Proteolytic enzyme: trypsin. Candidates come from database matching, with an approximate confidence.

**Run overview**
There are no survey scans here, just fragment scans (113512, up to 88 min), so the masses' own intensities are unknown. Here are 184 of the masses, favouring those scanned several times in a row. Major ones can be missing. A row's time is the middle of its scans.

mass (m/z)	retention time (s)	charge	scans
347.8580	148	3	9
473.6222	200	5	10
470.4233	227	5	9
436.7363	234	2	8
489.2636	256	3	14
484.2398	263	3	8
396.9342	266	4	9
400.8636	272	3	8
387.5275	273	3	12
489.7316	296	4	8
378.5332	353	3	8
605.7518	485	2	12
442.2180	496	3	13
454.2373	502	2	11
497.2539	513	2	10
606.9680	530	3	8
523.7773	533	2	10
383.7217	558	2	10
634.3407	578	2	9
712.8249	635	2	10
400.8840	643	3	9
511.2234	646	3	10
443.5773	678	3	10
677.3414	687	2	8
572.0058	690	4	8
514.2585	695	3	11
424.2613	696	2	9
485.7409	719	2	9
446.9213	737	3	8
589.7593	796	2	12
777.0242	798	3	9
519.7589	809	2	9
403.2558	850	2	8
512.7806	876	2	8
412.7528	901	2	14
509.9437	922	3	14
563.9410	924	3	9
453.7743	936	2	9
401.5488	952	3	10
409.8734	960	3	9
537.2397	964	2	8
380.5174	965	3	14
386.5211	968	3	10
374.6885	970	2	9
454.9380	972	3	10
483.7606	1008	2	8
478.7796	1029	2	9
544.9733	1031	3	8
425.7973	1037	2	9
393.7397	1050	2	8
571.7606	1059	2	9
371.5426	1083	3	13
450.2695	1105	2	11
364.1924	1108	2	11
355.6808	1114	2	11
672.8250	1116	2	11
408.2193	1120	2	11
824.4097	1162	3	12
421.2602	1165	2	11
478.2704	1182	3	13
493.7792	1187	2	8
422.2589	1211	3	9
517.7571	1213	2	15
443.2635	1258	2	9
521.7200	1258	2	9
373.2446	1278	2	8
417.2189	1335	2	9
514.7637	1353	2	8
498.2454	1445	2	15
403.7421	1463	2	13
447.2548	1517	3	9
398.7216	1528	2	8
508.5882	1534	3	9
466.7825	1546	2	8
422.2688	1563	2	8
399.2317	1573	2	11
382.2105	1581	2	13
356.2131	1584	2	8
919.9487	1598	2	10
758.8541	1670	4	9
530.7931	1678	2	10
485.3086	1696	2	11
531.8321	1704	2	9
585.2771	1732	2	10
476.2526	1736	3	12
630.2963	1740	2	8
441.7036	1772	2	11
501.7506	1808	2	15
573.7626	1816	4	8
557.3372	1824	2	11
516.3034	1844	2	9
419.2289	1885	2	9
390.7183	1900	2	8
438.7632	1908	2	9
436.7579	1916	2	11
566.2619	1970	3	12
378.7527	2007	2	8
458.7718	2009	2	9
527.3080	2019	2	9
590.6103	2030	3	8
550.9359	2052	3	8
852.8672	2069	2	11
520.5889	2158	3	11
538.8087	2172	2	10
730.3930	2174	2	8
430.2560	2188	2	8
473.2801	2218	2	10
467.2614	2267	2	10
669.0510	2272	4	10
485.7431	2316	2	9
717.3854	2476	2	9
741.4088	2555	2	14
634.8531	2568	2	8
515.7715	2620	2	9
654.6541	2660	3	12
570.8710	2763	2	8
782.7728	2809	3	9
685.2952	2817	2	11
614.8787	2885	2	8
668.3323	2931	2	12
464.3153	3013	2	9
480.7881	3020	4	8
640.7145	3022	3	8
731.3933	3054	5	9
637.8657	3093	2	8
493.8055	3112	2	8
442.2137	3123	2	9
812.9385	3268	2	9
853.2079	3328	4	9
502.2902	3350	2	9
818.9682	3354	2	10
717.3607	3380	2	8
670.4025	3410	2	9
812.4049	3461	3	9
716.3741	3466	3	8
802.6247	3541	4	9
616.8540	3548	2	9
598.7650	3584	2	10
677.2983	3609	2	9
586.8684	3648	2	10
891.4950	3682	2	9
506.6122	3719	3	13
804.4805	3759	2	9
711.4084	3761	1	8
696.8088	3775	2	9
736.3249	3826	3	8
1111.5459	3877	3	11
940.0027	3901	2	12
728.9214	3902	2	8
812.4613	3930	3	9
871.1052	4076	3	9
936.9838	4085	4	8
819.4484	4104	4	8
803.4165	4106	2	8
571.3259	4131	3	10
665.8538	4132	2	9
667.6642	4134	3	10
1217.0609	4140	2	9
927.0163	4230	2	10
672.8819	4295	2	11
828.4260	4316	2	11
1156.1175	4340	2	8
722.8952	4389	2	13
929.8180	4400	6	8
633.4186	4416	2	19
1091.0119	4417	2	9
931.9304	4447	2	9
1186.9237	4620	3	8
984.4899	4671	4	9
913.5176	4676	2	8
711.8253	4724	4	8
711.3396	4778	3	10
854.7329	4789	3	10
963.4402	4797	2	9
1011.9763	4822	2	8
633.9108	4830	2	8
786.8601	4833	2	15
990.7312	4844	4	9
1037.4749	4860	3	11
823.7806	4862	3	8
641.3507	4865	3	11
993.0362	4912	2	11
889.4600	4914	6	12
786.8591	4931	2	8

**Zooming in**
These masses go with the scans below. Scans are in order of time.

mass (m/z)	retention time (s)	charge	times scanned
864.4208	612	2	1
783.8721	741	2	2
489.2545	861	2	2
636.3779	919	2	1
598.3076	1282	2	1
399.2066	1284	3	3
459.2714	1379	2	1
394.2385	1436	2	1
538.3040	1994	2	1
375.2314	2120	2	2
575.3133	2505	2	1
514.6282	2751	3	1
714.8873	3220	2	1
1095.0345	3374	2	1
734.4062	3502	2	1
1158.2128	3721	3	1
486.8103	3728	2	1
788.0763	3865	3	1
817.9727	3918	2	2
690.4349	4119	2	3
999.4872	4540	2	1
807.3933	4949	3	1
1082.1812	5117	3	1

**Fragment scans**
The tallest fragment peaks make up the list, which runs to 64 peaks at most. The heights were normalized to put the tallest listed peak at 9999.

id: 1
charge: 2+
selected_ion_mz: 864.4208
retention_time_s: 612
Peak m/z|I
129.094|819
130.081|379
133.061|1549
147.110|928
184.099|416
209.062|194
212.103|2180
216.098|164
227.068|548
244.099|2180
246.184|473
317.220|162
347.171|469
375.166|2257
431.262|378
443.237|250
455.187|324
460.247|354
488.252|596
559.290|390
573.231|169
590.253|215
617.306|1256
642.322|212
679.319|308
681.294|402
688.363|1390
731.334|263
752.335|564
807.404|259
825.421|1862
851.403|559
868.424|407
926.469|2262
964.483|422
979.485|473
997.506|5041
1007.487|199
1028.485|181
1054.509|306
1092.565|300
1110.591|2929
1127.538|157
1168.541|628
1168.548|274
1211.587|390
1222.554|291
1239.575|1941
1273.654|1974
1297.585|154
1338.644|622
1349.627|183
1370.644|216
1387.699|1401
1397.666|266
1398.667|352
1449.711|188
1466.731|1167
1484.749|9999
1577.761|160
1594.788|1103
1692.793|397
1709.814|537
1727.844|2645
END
Suggested sequence: DQPNYIATHAGENAVK
Estimated probability: 99%
Peak identities:
212.103  int. PN
216.098  a_2
227.068  b_2-NH3
246.184  y_2
317.220  y_3
375.166  int. PNY
431.262  y_4
455.187  b_4
488.252  int. PNYI
559.290  int. PNYIA
688.363  y_7
731.334  b_6
807.404  y_8-H2O
825.421  y_8
926.469  y_9
997.506  y_10
1110.591  y_11
1168.541  b_11
1273.654  y_12
1297.585  b_12
1387.699  y_13
1466.731  y_14-H2O
1484.749  y_14
1594.788  y_15-H2O
1727.844  p

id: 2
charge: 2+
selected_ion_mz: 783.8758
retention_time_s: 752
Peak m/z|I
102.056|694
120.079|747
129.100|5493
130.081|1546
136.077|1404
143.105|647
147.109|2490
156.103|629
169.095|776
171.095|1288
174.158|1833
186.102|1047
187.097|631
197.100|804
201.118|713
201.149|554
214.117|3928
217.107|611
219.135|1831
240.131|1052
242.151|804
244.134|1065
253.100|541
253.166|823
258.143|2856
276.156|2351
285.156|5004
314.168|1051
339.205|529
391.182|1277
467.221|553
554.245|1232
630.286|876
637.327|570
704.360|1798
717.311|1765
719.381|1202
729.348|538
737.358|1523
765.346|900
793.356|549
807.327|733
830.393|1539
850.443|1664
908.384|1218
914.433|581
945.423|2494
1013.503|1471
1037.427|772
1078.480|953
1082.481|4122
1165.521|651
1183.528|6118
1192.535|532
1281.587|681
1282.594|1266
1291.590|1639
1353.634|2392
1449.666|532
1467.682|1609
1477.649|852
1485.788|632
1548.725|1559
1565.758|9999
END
Suggested sequence: VNAVTHDLYYDEK
Estimated probability: 99%
Peak identities:
102.056  imm(E)
136.077  imm(Y)
214.117  b_2
258.143  y_2-H2O
276.156  y_2
285.156  b_3
391.182  y_3
554.245  y_4
717.311  y_5
737.358  b_7
830.393  y_6
850.443  b_8
945.423  y_7
1013.503  b_9
1082.481  y_8
1165.521  y_9-H2O
1183.528  y_9
1282.594  y_10
1291.590  b_11
1353.634  y_11
1449.666  y_12-H2O
1467.682  y_12

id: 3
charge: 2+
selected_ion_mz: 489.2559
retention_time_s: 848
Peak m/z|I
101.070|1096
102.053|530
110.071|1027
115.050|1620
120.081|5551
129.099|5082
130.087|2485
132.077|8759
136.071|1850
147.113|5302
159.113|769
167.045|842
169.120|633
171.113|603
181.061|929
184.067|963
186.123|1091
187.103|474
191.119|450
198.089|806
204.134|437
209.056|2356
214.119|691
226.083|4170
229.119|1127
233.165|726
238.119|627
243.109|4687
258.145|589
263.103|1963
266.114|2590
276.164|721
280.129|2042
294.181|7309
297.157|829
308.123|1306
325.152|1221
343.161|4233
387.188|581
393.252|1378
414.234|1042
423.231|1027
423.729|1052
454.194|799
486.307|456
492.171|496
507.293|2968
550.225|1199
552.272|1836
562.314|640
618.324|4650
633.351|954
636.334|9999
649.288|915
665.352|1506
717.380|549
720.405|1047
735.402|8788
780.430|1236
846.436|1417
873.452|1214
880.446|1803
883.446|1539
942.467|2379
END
Suggested sequence: NQVENVFK
Estimated probability: 99%
Peak identities:
101.070  imm(Q)
120.081  imm(F)
130.087  y_1-NH3
147.113  y_1
186.123  int. NV-CO
214.119  int. NV
226.083  b_2-NH3
229.119  int. VE
243.109  b_2
294.181  y_2
325.152  b_3-NH3
343.161  int. VEN
393.252  y_3
423.231  y_7-H2O²⁺
423.729  y_7-H2O²⁺ 13C
454.194  b_4-NH3
507.293  y_4
618.324  y_5-H2O
636.334  y_5
735.402  y_6
846.436  y_7-NH3

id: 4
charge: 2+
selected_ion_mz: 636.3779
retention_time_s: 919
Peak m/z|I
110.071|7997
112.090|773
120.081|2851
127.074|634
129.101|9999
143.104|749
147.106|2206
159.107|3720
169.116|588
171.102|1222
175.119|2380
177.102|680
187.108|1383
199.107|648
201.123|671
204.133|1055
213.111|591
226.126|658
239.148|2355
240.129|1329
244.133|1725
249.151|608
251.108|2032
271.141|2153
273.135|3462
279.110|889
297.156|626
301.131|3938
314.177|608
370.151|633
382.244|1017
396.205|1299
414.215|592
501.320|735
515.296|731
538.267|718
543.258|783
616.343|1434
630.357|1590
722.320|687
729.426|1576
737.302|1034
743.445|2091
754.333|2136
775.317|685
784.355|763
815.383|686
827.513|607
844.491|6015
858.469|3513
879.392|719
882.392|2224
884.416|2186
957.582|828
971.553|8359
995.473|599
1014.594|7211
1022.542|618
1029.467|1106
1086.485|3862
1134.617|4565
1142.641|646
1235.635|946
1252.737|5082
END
Suggested sequence: QKGITLEVVQR with an M+1 precursor
Estimated probability: 99%
Peak identities:
175.119  y_1
239.148  b_2-H2O
297.156  b_3-NH3
314.177  b_3
501.320  y_4
630.357  y_5
743.445  y_6
844.491  y_7
957.582  y_8
1014.594  y_9

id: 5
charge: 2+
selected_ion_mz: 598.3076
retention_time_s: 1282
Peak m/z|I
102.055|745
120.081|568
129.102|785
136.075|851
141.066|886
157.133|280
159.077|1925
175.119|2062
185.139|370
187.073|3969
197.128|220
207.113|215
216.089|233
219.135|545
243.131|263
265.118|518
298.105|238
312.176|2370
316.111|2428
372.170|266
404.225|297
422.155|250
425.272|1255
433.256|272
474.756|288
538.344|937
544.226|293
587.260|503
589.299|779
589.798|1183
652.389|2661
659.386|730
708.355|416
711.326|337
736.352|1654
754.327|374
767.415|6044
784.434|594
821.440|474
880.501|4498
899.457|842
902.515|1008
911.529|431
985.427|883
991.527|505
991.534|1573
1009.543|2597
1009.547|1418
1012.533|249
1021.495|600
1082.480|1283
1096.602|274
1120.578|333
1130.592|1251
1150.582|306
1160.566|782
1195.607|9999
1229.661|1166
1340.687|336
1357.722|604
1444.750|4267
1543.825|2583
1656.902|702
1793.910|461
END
Suggested sequence: GEELDNLIHR
Estimated probability: 99%
Peak identities:
102.055  imm(E)
159.077  a_2
175.119  y_1
187.073  b_2
298.105  b_3-H2O
312.176  y_2
316.111  b_3
538.344  y_4
544.226  b_5
589.299  p-H2O²⁺
589.798  p-NH3²⁺
652.389  y_5
754.327  b_7-NH3
767.415  y_6
880.501  y_7
991.534  y_8-H2O
1009.543  y_8
1021.495  b_9
1120.578  y_9-H2O
1195.607  p

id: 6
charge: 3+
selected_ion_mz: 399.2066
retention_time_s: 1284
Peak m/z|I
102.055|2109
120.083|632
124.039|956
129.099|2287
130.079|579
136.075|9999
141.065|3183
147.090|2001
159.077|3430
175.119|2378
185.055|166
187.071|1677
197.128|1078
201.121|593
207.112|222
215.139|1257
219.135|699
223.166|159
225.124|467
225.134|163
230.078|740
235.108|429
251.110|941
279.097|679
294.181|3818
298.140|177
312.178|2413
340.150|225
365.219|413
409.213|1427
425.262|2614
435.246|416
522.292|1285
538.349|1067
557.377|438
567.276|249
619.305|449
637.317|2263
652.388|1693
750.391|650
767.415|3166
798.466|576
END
The same neutral mass as scan 5, at another charge and at about the same time. The peaks in common include that scan's b_2, y_1, y_2, y_4, y_5 and y_6.
Suggested sequence: GEELDNLIHR
Estimated probability: 99%
Peak identities:
102.055  imm(E)
159.077  a_2
175.119  y_1
187.071  b_2
312.178  y_2
425.262  y_3
538.349  y_4
652.388  y_5
750.391  y_6-NH3
767.415  y_6

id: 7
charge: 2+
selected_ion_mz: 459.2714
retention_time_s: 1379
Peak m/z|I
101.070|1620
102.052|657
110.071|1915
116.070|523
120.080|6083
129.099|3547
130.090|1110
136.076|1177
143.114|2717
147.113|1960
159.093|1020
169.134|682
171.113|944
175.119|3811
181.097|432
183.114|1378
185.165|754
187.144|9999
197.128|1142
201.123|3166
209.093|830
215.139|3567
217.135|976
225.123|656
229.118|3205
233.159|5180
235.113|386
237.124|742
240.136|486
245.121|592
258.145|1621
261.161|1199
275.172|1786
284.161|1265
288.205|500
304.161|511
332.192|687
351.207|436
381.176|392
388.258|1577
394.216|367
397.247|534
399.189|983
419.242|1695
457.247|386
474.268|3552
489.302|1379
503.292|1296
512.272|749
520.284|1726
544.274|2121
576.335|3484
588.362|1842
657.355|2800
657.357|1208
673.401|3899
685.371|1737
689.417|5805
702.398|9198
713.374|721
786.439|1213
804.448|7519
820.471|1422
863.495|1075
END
Suggested sequence: IDLSTLQK
Estimated probability: 99%
Peak identities:
101.070  imm(Q)
147.113  y_1
201.123  a_2
229.118  b_2
258.145  y_2-NH3
275.172  y_2
388.258  y_3
394.216  y_7-NH3²⁺
489.302  y_4
512.272  b_5-H2O
576.335  y_5
689.417  y_6
786.439  y_7-H2O
804.448  y_7

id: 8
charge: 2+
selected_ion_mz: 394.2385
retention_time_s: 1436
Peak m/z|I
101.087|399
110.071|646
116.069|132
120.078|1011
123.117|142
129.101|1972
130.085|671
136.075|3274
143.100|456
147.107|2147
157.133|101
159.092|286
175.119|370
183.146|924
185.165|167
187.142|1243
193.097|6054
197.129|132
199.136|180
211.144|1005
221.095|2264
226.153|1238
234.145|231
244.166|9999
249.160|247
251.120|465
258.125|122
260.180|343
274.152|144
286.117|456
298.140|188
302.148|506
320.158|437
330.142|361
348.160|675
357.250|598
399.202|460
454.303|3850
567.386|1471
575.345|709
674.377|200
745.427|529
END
Suggested sequence: GYIPLPK
Estimated probability: 75%
Peak identities:
129.101  y_1-H2O
130.085  y_1-NH3
136.075  imm(Y)
193.097  a_2
211.144  int. IP
221.095  b_2
226.153  y_2-H2O
244.166  y_2
357.250  y_3
454.303  y_4
567.386  y_5

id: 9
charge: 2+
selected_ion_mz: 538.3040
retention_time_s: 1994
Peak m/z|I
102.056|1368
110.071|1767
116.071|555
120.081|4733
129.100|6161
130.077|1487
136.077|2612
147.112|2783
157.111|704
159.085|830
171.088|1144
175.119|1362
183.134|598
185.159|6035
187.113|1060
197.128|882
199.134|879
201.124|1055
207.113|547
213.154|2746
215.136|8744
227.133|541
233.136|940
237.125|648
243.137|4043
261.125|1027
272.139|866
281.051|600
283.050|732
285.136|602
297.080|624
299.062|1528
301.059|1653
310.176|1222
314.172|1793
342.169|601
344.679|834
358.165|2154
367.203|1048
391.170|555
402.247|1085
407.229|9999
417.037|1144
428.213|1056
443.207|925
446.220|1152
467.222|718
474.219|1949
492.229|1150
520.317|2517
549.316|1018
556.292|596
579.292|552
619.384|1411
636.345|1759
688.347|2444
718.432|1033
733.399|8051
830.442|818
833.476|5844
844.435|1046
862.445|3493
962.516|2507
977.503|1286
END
Suggested sequence: LEDVVLPYK
Estimated probability: 99%
Peak identities:
102.056  imm(E)
136.077  imm(Y)
147.112  y_1
215.136  a_2
243.137  b_2
310.176  y_2
314.172  int. DVV
358.165  b_3
407.229  y_3
520.317  y_4
556.292  b_5
619.384  y_5
833.476  y_7
962.516  y_8

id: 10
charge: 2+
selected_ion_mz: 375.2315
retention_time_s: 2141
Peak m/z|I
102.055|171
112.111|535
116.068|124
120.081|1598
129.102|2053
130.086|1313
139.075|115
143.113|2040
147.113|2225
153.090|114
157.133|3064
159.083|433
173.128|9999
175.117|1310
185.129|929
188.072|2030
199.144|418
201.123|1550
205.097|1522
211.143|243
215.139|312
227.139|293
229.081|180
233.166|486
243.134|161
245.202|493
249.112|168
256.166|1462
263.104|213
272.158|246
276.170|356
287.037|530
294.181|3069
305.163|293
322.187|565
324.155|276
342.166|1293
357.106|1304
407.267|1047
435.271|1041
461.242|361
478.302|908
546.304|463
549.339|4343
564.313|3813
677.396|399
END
Suggested sequence: SLAAIFK
Estimated probability: 99%
Peak identities:
120.081  imm(F)
129.102  y_1-H2O
130.086  y_1-NH3
147.113  y_1
157.133  int. LA-CO
173.128  a_2
185.129  int. LA
201.123  b_2
256.166  int. LAA
272.158  b_3
276.170  y_2-H2O
294.181  y_2
407.267  y_3
478.302  y_4
549.339  y_5

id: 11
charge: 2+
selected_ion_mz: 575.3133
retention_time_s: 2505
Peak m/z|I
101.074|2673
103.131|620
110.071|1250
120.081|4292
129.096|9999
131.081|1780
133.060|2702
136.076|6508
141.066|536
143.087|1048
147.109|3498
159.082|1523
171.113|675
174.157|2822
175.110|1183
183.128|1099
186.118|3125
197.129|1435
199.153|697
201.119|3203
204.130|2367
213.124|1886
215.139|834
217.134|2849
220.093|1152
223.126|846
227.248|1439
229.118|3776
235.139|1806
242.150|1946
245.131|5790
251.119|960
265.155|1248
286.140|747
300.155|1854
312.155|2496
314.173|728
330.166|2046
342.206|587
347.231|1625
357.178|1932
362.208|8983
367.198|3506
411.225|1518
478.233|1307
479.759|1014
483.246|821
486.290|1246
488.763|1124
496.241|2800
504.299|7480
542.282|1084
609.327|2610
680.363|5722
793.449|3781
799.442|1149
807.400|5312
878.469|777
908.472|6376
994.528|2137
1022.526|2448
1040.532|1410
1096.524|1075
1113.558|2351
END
Suggested sequence: GALDLAIEYGK
Estimated probability: 99%
Peak identities:
136.076  imm(Y)
242.150  b_3
300.155  int. ALD
314.173  int. AIE
357.178  b_4
367.198  y_3
478.233  y_4-H2O
496.241  y_4
609.327  y_5
680.363  y_6
793.449  y_7
908.472  y_8

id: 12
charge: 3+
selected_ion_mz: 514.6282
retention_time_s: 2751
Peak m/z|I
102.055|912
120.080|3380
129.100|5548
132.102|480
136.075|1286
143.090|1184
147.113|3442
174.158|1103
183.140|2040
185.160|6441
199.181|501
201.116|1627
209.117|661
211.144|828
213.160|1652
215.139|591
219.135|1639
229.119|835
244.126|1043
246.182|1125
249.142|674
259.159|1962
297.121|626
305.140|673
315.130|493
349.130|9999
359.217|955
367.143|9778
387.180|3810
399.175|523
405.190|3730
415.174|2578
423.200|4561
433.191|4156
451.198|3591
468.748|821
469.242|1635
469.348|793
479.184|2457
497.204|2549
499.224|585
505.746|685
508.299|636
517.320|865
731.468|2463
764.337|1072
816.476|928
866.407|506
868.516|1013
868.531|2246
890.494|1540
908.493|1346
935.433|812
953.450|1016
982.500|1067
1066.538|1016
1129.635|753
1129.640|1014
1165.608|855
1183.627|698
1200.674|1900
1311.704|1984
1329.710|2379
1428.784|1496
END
Suggested sequence: IVEANFHALTSLVK
Estimated probability: 99%
Peak identities:
102.055  imm(E)
120.080  imm(F)
147.113  y_1
213.160  b_2
215.139  y_4-NH3²⁺
246.182  y_2
297.121  int. EAN-H2O
315.130  int. EAN
399.175  int. NFH
508.299  y_9²⁺
731.468  y_7
868.531  y_8
1129.635  y_10
1165.608  b_11-H2O
1200.674  y_11
1311.704  y_12-H2O
1329.710  y_12
1428.784  y_13

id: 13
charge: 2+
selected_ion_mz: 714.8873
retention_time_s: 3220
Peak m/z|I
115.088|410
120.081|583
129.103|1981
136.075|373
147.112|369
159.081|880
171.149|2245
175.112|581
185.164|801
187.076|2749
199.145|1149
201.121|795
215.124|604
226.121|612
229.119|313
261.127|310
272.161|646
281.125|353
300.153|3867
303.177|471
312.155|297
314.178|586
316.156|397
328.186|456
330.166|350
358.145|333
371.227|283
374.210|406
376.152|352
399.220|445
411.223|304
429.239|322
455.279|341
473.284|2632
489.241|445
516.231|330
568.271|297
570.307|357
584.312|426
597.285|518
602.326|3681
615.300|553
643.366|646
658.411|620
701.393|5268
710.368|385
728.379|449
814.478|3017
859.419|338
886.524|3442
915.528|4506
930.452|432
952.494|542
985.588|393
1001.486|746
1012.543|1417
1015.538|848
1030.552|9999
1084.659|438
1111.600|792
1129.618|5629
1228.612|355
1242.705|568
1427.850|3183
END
Suggested sequence: GEIVDTLVEGLQR
Estimated probability: 99%
Peak identities:
229.119  int. VE
272.161  a_3
300.153  b_3
303.177  y_2
312.155  int. DTL-H2O
328.186  int. IVD
330.166  int. DTL
371.227  a_4
399.220  b_4
473.284  y_4
584.312  y_5-H2O
597.285  b_6-H2O
602.326  y_5
615.300  b_6
701.393  y_6
710.368  b_7-H2O
728.379  b_7
814.478  y_7
915.528  y_8
1012.543  y_9-H2O
1030.552  y_9
1111.600  y_10-H2O
1129.618  y_10
1242.705  y_11

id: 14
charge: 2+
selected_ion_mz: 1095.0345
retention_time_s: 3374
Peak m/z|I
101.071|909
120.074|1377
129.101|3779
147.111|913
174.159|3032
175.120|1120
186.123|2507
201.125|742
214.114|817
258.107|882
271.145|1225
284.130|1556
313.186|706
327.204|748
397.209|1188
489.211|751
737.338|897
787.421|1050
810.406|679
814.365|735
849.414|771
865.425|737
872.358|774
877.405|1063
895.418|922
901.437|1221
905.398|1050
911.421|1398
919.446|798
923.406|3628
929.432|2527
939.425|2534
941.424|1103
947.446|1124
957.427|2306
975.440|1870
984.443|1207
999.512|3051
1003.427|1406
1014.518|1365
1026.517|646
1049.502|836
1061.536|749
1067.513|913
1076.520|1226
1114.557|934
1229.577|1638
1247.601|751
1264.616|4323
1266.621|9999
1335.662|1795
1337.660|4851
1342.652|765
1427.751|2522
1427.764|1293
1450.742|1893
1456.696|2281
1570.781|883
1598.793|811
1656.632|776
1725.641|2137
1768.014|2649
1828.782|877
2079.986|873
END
Suggested sequence: MAMGVQINIDDPDQLEEIR with an M+2 precursor
Estimated probability: 90%
Peak identities:
101.071  imm(Q)
175.120  y_1
787.421  y_6
849.414  y_14²⁺
999.512  y_8
1114.557  y_9
1229.577  y_10
1342.652  y_11
1456.696  y_12

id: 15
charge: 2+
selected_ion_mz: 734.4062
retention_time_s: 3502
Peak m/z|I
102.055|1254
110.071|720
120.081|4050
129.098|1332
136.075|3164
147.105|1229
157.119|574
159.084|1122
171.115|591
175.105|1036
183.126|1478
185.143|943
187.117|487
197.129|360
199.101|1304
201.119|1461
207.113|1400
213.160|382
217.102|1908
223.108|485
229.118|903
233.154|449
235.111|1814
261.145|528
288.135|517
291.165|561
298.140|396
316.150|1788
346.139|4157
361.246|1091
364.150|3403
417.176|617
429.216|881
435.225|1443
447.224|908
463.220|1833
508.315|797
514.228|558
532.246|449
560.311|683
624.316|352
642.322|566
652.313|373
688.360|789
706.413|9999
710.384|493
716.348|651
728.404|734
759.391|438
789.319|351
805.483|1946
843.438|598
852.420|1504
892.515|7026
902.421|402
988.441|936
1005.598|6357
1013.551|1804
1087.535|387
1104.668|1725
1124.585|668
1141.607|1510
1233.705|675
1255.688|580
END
Suggested sequence: FSEVINAPTFTLK with an M+1 precursor
Estimated probability: 90%
Peak identities:
102.055  imm(E)
120.081  imm(F)
207.113  a_2
235.111  b_2
298.140  int. SEV-H2O
316.150  int. SEV
346.139  b_3-H2O
361.246  y_3
364.150  b_3
435.225  a_4
447.224  int. PTFT
463.220  b_4
508.315  y_4
560.311  int. PTFTL
706.413  y_6

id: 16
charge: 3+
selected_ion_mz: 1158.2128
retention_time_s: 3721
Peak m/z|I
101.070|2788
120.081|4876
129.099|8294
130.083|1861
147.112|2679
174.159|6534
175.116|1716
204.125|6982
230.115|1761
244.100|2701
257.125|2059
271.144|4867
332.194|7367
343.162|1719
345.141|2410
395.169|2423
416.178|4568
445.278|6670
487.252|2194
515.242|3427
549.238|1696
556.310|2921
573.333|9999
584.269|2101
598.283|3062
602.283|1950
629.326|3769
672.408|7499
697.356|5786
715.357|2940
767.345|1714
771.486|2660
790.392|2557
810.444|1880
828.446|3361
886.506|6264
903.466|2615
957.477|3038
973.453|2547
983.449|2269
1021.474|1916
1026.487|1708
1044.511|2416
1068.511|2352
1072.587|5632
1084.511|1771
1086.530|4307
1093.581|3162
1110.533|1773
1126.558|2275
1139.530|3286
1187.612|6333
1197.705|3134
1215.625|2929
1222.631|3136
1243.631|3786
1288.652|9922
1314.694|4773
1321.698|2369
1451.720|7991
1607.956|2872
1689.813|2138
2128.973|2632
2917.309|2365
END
Suggested sequence: ATQDVSLIEEEEAANYQQYTDWDVVQIQGK with an M+2 precursor
Estimated probability: 85%
Alternatives: ATQDVSLIEEEEAAN(+0.98)YQQYTDWDVVQIQGK with an M+1 precursor, 10%
Peak identities for the first candidate:
101.070  imm(Q)
147.112  y_1
230.115  int. TQ
257.125  int. QQ
332.194  y_3
343.162  int. QDV
345.141  int. TQD
416.178  b_4
445.278  y_4
487.252  a_5
515.242  b_5
556.310  y_5-NH3
573.333  y_5
584.269  b_6-H2O
602.283  b_6
672.408  y_6
697.356  b_7-H2O
715.357  b_7
771.486  y_7
790.392  y_13²⁺
810.444  b_8-H2O
828.446  b_8
886.506  y_8
957.477  b_9
1068.511  b_10-H2O
1072.587  y_9
1086.530  b_10
1187.612  y_10
1288.652  y_11
1451.720  y_12
1689.813  y_14-H2O

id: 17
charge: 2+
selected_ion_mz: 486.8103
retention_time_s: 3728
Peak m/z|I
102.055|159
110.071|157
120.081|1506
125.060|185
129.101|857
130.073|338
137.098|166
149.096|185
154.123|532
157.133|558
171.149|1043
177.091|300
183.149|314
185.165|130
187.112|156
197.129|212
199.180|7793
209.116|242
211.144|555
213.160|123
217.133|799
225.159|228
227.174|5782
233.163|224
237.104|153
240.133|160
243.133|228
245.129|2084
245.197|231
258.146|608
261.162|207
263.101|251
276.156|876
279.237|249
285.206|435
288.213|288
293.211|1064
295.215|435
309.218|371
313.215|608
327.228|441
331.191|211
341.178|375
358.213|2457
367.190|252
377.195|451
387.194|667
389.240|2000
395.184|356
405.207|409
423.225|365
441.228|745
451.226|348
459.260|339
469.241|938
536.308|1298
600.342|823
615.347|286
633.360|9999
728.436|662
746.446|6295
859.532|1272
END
Suggested sequence: LLLPFLEK
Estimated probability: 99%
Peak identities:
102.055  imm(E)
120.081  imm(F)
129.101  y_1-H2O
183.149  int. LP-CO
199.180  a_2
211.144  int. LP
217.133  int. PF-CO
227.174  b_2
233.163  int. FL-CO
243.133  int. LE
245.129  int. PF
258.146  y_2-H2O
261.162  int. FL
276.156  y_2
358.213  int. LPF
389.240  y_3
536.308  y_4
615.347  y_5-H2O
633.360  y_5
728.436  y_6-H2O
746.446  y_6
859.532  y_7

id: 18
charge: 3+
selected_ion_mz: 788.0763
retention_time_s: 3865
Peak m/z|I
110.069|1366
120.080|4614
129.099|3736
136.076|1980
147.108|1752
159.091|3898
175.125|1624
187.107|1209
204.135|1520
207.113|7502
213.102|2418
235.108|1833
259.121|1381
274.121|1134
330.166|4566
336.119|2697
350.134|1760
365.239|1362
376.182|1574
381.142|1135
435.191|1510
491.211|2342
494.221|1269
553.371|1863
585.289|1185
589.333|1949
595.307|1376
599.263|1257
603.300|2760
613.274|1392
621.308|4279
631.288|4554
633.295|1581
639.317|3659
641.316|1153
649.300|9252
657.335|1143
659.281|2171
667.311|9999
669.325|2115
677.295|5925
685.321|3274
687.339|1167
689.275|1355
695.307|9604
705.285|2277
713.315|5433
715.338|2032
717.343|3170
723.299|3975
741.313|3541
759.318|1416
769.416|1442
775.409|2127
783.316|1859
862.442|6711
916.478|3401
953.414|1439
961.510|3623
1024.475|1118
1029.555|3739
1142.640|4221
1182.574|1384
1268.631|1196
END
Suggested sequence: KNELLQEATDGSLVSWALTER with an M+2 precursor
Estimated probability: 60%
Peak identities:
159.091  imm(W)
589.333  y_5
775.409  y_6
862.442  y_7
961.510  y_8
1182.574  b_11-NH3
1268.631  b_12-H2O

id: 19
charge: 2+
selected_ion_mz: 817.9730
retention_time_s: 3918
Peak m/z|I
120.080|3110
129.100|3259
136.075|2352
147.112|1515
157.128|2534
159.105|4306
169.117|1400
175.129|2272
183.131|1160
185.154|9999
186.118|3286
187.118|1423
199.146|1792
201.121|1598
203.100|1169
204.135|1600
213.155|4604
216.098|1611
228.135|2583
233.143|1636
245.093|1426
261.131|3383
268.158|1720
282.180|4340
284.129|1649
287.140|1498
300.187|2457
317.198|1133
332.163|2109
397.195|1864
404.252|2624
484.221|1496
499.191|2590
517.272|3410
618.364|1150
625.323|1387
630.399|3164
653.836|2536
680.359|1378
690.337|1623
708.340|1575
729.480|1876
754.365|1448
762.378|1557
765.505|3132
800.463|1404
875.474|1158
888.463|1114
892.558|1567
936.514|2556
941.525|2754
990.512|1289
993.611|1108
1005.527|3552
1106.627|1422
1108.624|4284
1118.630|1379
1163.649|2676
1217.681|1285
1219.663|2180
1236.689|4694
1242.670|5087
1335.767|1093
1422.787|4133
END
Suggested sequence: VISVQDTYVLLSLGK
Estimated probability: 99%
Peak identities:
136.075  imm(Y)
147.112  y_1
204.135  y_2
282.180  b_3-H2O
300.187  b_3
404.252  y_4
625.323  b_6-NH3
729.480  y_7
888.463  b_8-H2O
892.558  y_8
993.611  y_9
1005.527  b_9
1108.624  y_10
1118.630  b_10
1219.663  y_11-NH3
1236.689  y_11
1335.767  y_12
1422.787  y_13

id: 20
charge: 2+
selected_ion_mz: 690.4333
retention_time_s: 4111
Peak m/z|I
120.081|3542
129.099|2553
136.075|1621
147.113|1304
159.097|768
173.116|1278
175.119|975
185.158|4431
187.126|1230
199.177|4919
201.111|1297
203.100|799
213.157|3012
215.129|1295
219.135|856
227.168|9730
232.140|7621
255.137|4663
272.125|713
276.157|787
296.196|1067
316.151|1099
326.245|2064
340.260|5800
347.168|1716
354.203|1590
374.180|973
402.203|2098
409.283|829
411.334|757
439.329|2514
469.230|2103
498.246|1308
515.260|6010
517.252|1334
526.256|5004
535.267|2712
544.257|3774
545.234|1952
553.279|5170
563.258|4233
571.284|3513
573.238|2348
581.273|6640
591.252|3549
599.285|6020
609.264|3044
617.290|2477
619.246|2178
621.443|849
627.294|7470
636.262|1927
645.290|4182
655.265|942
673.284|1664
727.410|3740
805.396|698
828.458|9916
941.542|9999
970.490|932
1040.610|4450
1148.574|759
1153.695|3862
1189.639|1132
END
Suggested sequence: IILVLTVLPAN(+0.98)GR
Estimated probability: 99%
Peak identities:
175.119  y_1
232.140  y_2
326.245  int. ILV
340.260  b_3
347.168  y_3
411.334  a_4
439.329  b_4
515.260  y_5
727.410  y_7
828.458  y_8
941.542  y_9
1040.610  y_10
1153.695  y_11

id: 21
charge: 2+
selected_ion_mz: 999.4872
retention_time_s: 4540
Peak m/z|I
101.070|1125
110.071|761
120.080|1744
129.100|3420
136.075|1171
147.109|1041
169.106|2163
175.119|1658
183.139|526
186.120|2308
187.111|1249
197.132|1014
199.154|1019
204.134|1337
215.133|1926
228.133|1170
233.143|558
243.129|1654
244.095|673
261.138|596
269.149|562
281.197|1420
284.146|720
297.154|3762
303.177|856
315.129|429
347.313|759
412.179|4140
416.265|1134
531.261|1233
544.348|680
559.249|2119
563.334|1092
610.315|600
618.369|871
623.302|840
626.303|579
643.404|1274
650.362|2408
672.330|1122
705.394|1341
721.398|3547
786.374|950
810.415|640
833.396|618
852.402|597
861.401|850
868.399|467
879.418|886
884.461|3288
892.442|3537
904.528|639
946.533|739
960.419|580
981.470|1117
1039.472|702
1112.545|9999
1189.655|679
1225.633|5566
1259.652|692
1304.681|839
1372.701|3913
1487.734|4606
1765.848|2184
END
Suggested sequence: DVPAQDFINNYASFLQR
Estimated probability: 99%
Peak identities:
101.070  imm(Q)
120.080  imm(F)
136.075  imm(Y)
175.119  y_1
228.133  int. IN
244.095  int. QD
297.154  int. PAQ
303.177  y_2
315.129  int. AQD
416.265  y_3
559.249  int. PAQDF
563.334  y_4
650.362  y_5
721.398  y_6
884.461  y_7
892.442  y_15²⁺
981.470  y_8-NH3
1112.545  y_9
1225.633  y_10
1372.701  y_11
1487.734  y_12

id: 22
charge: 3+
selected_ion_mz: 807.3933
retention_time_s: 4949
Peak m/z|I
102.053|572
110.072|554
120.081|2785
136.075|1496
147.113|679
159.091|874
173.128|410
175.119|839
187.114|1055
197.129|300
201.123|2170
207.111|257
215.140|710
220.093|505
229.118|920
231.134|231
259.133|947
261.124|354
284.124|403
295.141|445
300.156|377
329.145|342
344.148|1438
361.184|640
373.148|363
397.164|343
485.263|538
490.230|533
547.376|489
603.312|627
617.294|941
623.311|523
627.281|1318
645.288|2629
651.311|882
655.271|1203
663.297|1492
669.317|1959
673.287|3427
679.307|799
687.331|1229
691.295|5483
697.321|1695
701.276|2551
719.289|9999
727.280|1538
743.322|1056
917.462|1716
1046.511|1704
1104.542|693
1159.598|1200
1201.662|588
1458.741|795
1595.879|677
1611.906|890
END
Suggested sequence: DIDVNWFNQQLENISLEGER with an M+1 precursor
Estimated probability: 98%
Peak identities:
120.081  imm(F)
159.091  imm(W)
175.119  y_1
201.123  a_2
229.118  b_2
300.156  int. LEG
329.145  int. DVN
344.148  b_3
361.184  y_3
490.230  y_4
603.312  y_5
743.322  b_6
917.462  y_8
1046.511  y_9
1159.598  y_10

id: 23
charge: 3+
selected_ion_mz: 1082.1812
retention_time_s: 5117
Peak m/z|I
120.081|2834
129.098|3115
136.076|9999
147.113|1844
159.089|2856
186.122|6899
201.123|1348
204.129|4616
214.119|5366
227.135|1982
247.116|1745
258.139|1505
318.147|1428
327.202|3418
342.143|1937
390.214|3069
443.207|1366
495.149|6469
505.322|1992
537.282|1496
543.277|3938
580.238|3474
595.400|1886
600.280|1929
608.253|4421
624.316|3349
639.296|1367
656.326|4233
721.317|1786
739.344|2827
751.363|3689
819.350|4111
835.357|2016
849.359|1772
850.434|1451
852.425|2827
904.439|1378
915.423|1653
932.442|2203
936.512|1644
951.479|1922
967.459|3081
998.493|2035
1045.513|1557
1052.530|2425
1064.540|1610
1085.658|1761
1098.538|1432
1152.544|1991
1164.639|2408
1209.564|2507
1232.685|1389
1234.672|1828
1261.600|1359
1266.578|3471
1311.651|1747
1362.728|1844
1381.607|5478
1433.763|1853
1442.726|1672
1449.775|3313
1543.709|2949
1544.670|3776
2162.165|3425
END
Suggested sequence: NVLTDIPEDTVNYLIYN(+0.98)GGGQDLDSFWGK
Estimated probability: 90%
Peak identities:
120.081  imm(F)
136.076  imm(Y)
147.113  y_1
159.089  imm(W)
186.122  a_2
201.123  int. TV
214.119  b_2
327.202  b_3
390.214  y_3
537.282  y_4
543.277  b_5
624.316  y_5
739.344  y_6
852.425  y_7
967.459  y_8
1098.538  b_10
1152.544  y_10
1209.564  y_11
1266.578  y_12
1311.651  b_12
1381.607  y_13
1544.670  y_14

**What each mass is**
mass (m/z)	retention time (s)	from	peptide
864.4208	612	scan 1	DQPNYIATHAGENAVK
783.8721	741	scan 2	VNAVTHDLYYDEK
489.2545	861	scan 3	NQVENVFK
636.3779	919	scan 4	QKGITLEVVQR with an M+1 precursor
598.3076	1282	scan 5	GEELDNLIHR
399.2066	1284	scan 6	GEELDNLIHR
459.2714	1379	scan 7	IDLSTLQK
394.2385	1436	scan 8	GYIPLPK (uncertain)
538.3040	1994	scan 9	LEDVVLPYK
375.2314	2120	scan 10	SLAAIFK
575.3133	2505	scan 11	GALDLAIEYGK
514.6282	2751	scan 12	IVEANFHALTSLVK
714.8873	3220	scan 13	GEIVDTLVEGLQR
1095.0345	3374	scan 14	MAMGVQINIDDPDQLEEIR with an M+2 precursor
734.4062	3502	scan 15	FSEVINAPTFTLK with an M+1 precursor
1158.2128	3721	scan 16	ATQDVSLIEEEEAANYQQYTDWDVVQIQGK with an M+2 precursor
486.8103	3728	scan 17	LLLPFLEK
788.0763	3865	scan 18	KNELLQEATDGSLVSWALTER with an M+2 precursor (uncertain)
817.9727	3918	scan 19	VISVQDTYVLLSLGK
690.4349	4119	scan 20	IILVLTVLPAN(+0.98)GR
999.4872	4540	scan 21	DVPAQDFINNYASFLQR
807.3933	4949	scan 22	DIDVNWFNQQLENISLEGER with an M+1 precursor
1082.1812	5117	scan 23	NVLTDIPEDTVNYLIYN(+0.98)GGGQDLDSFWGK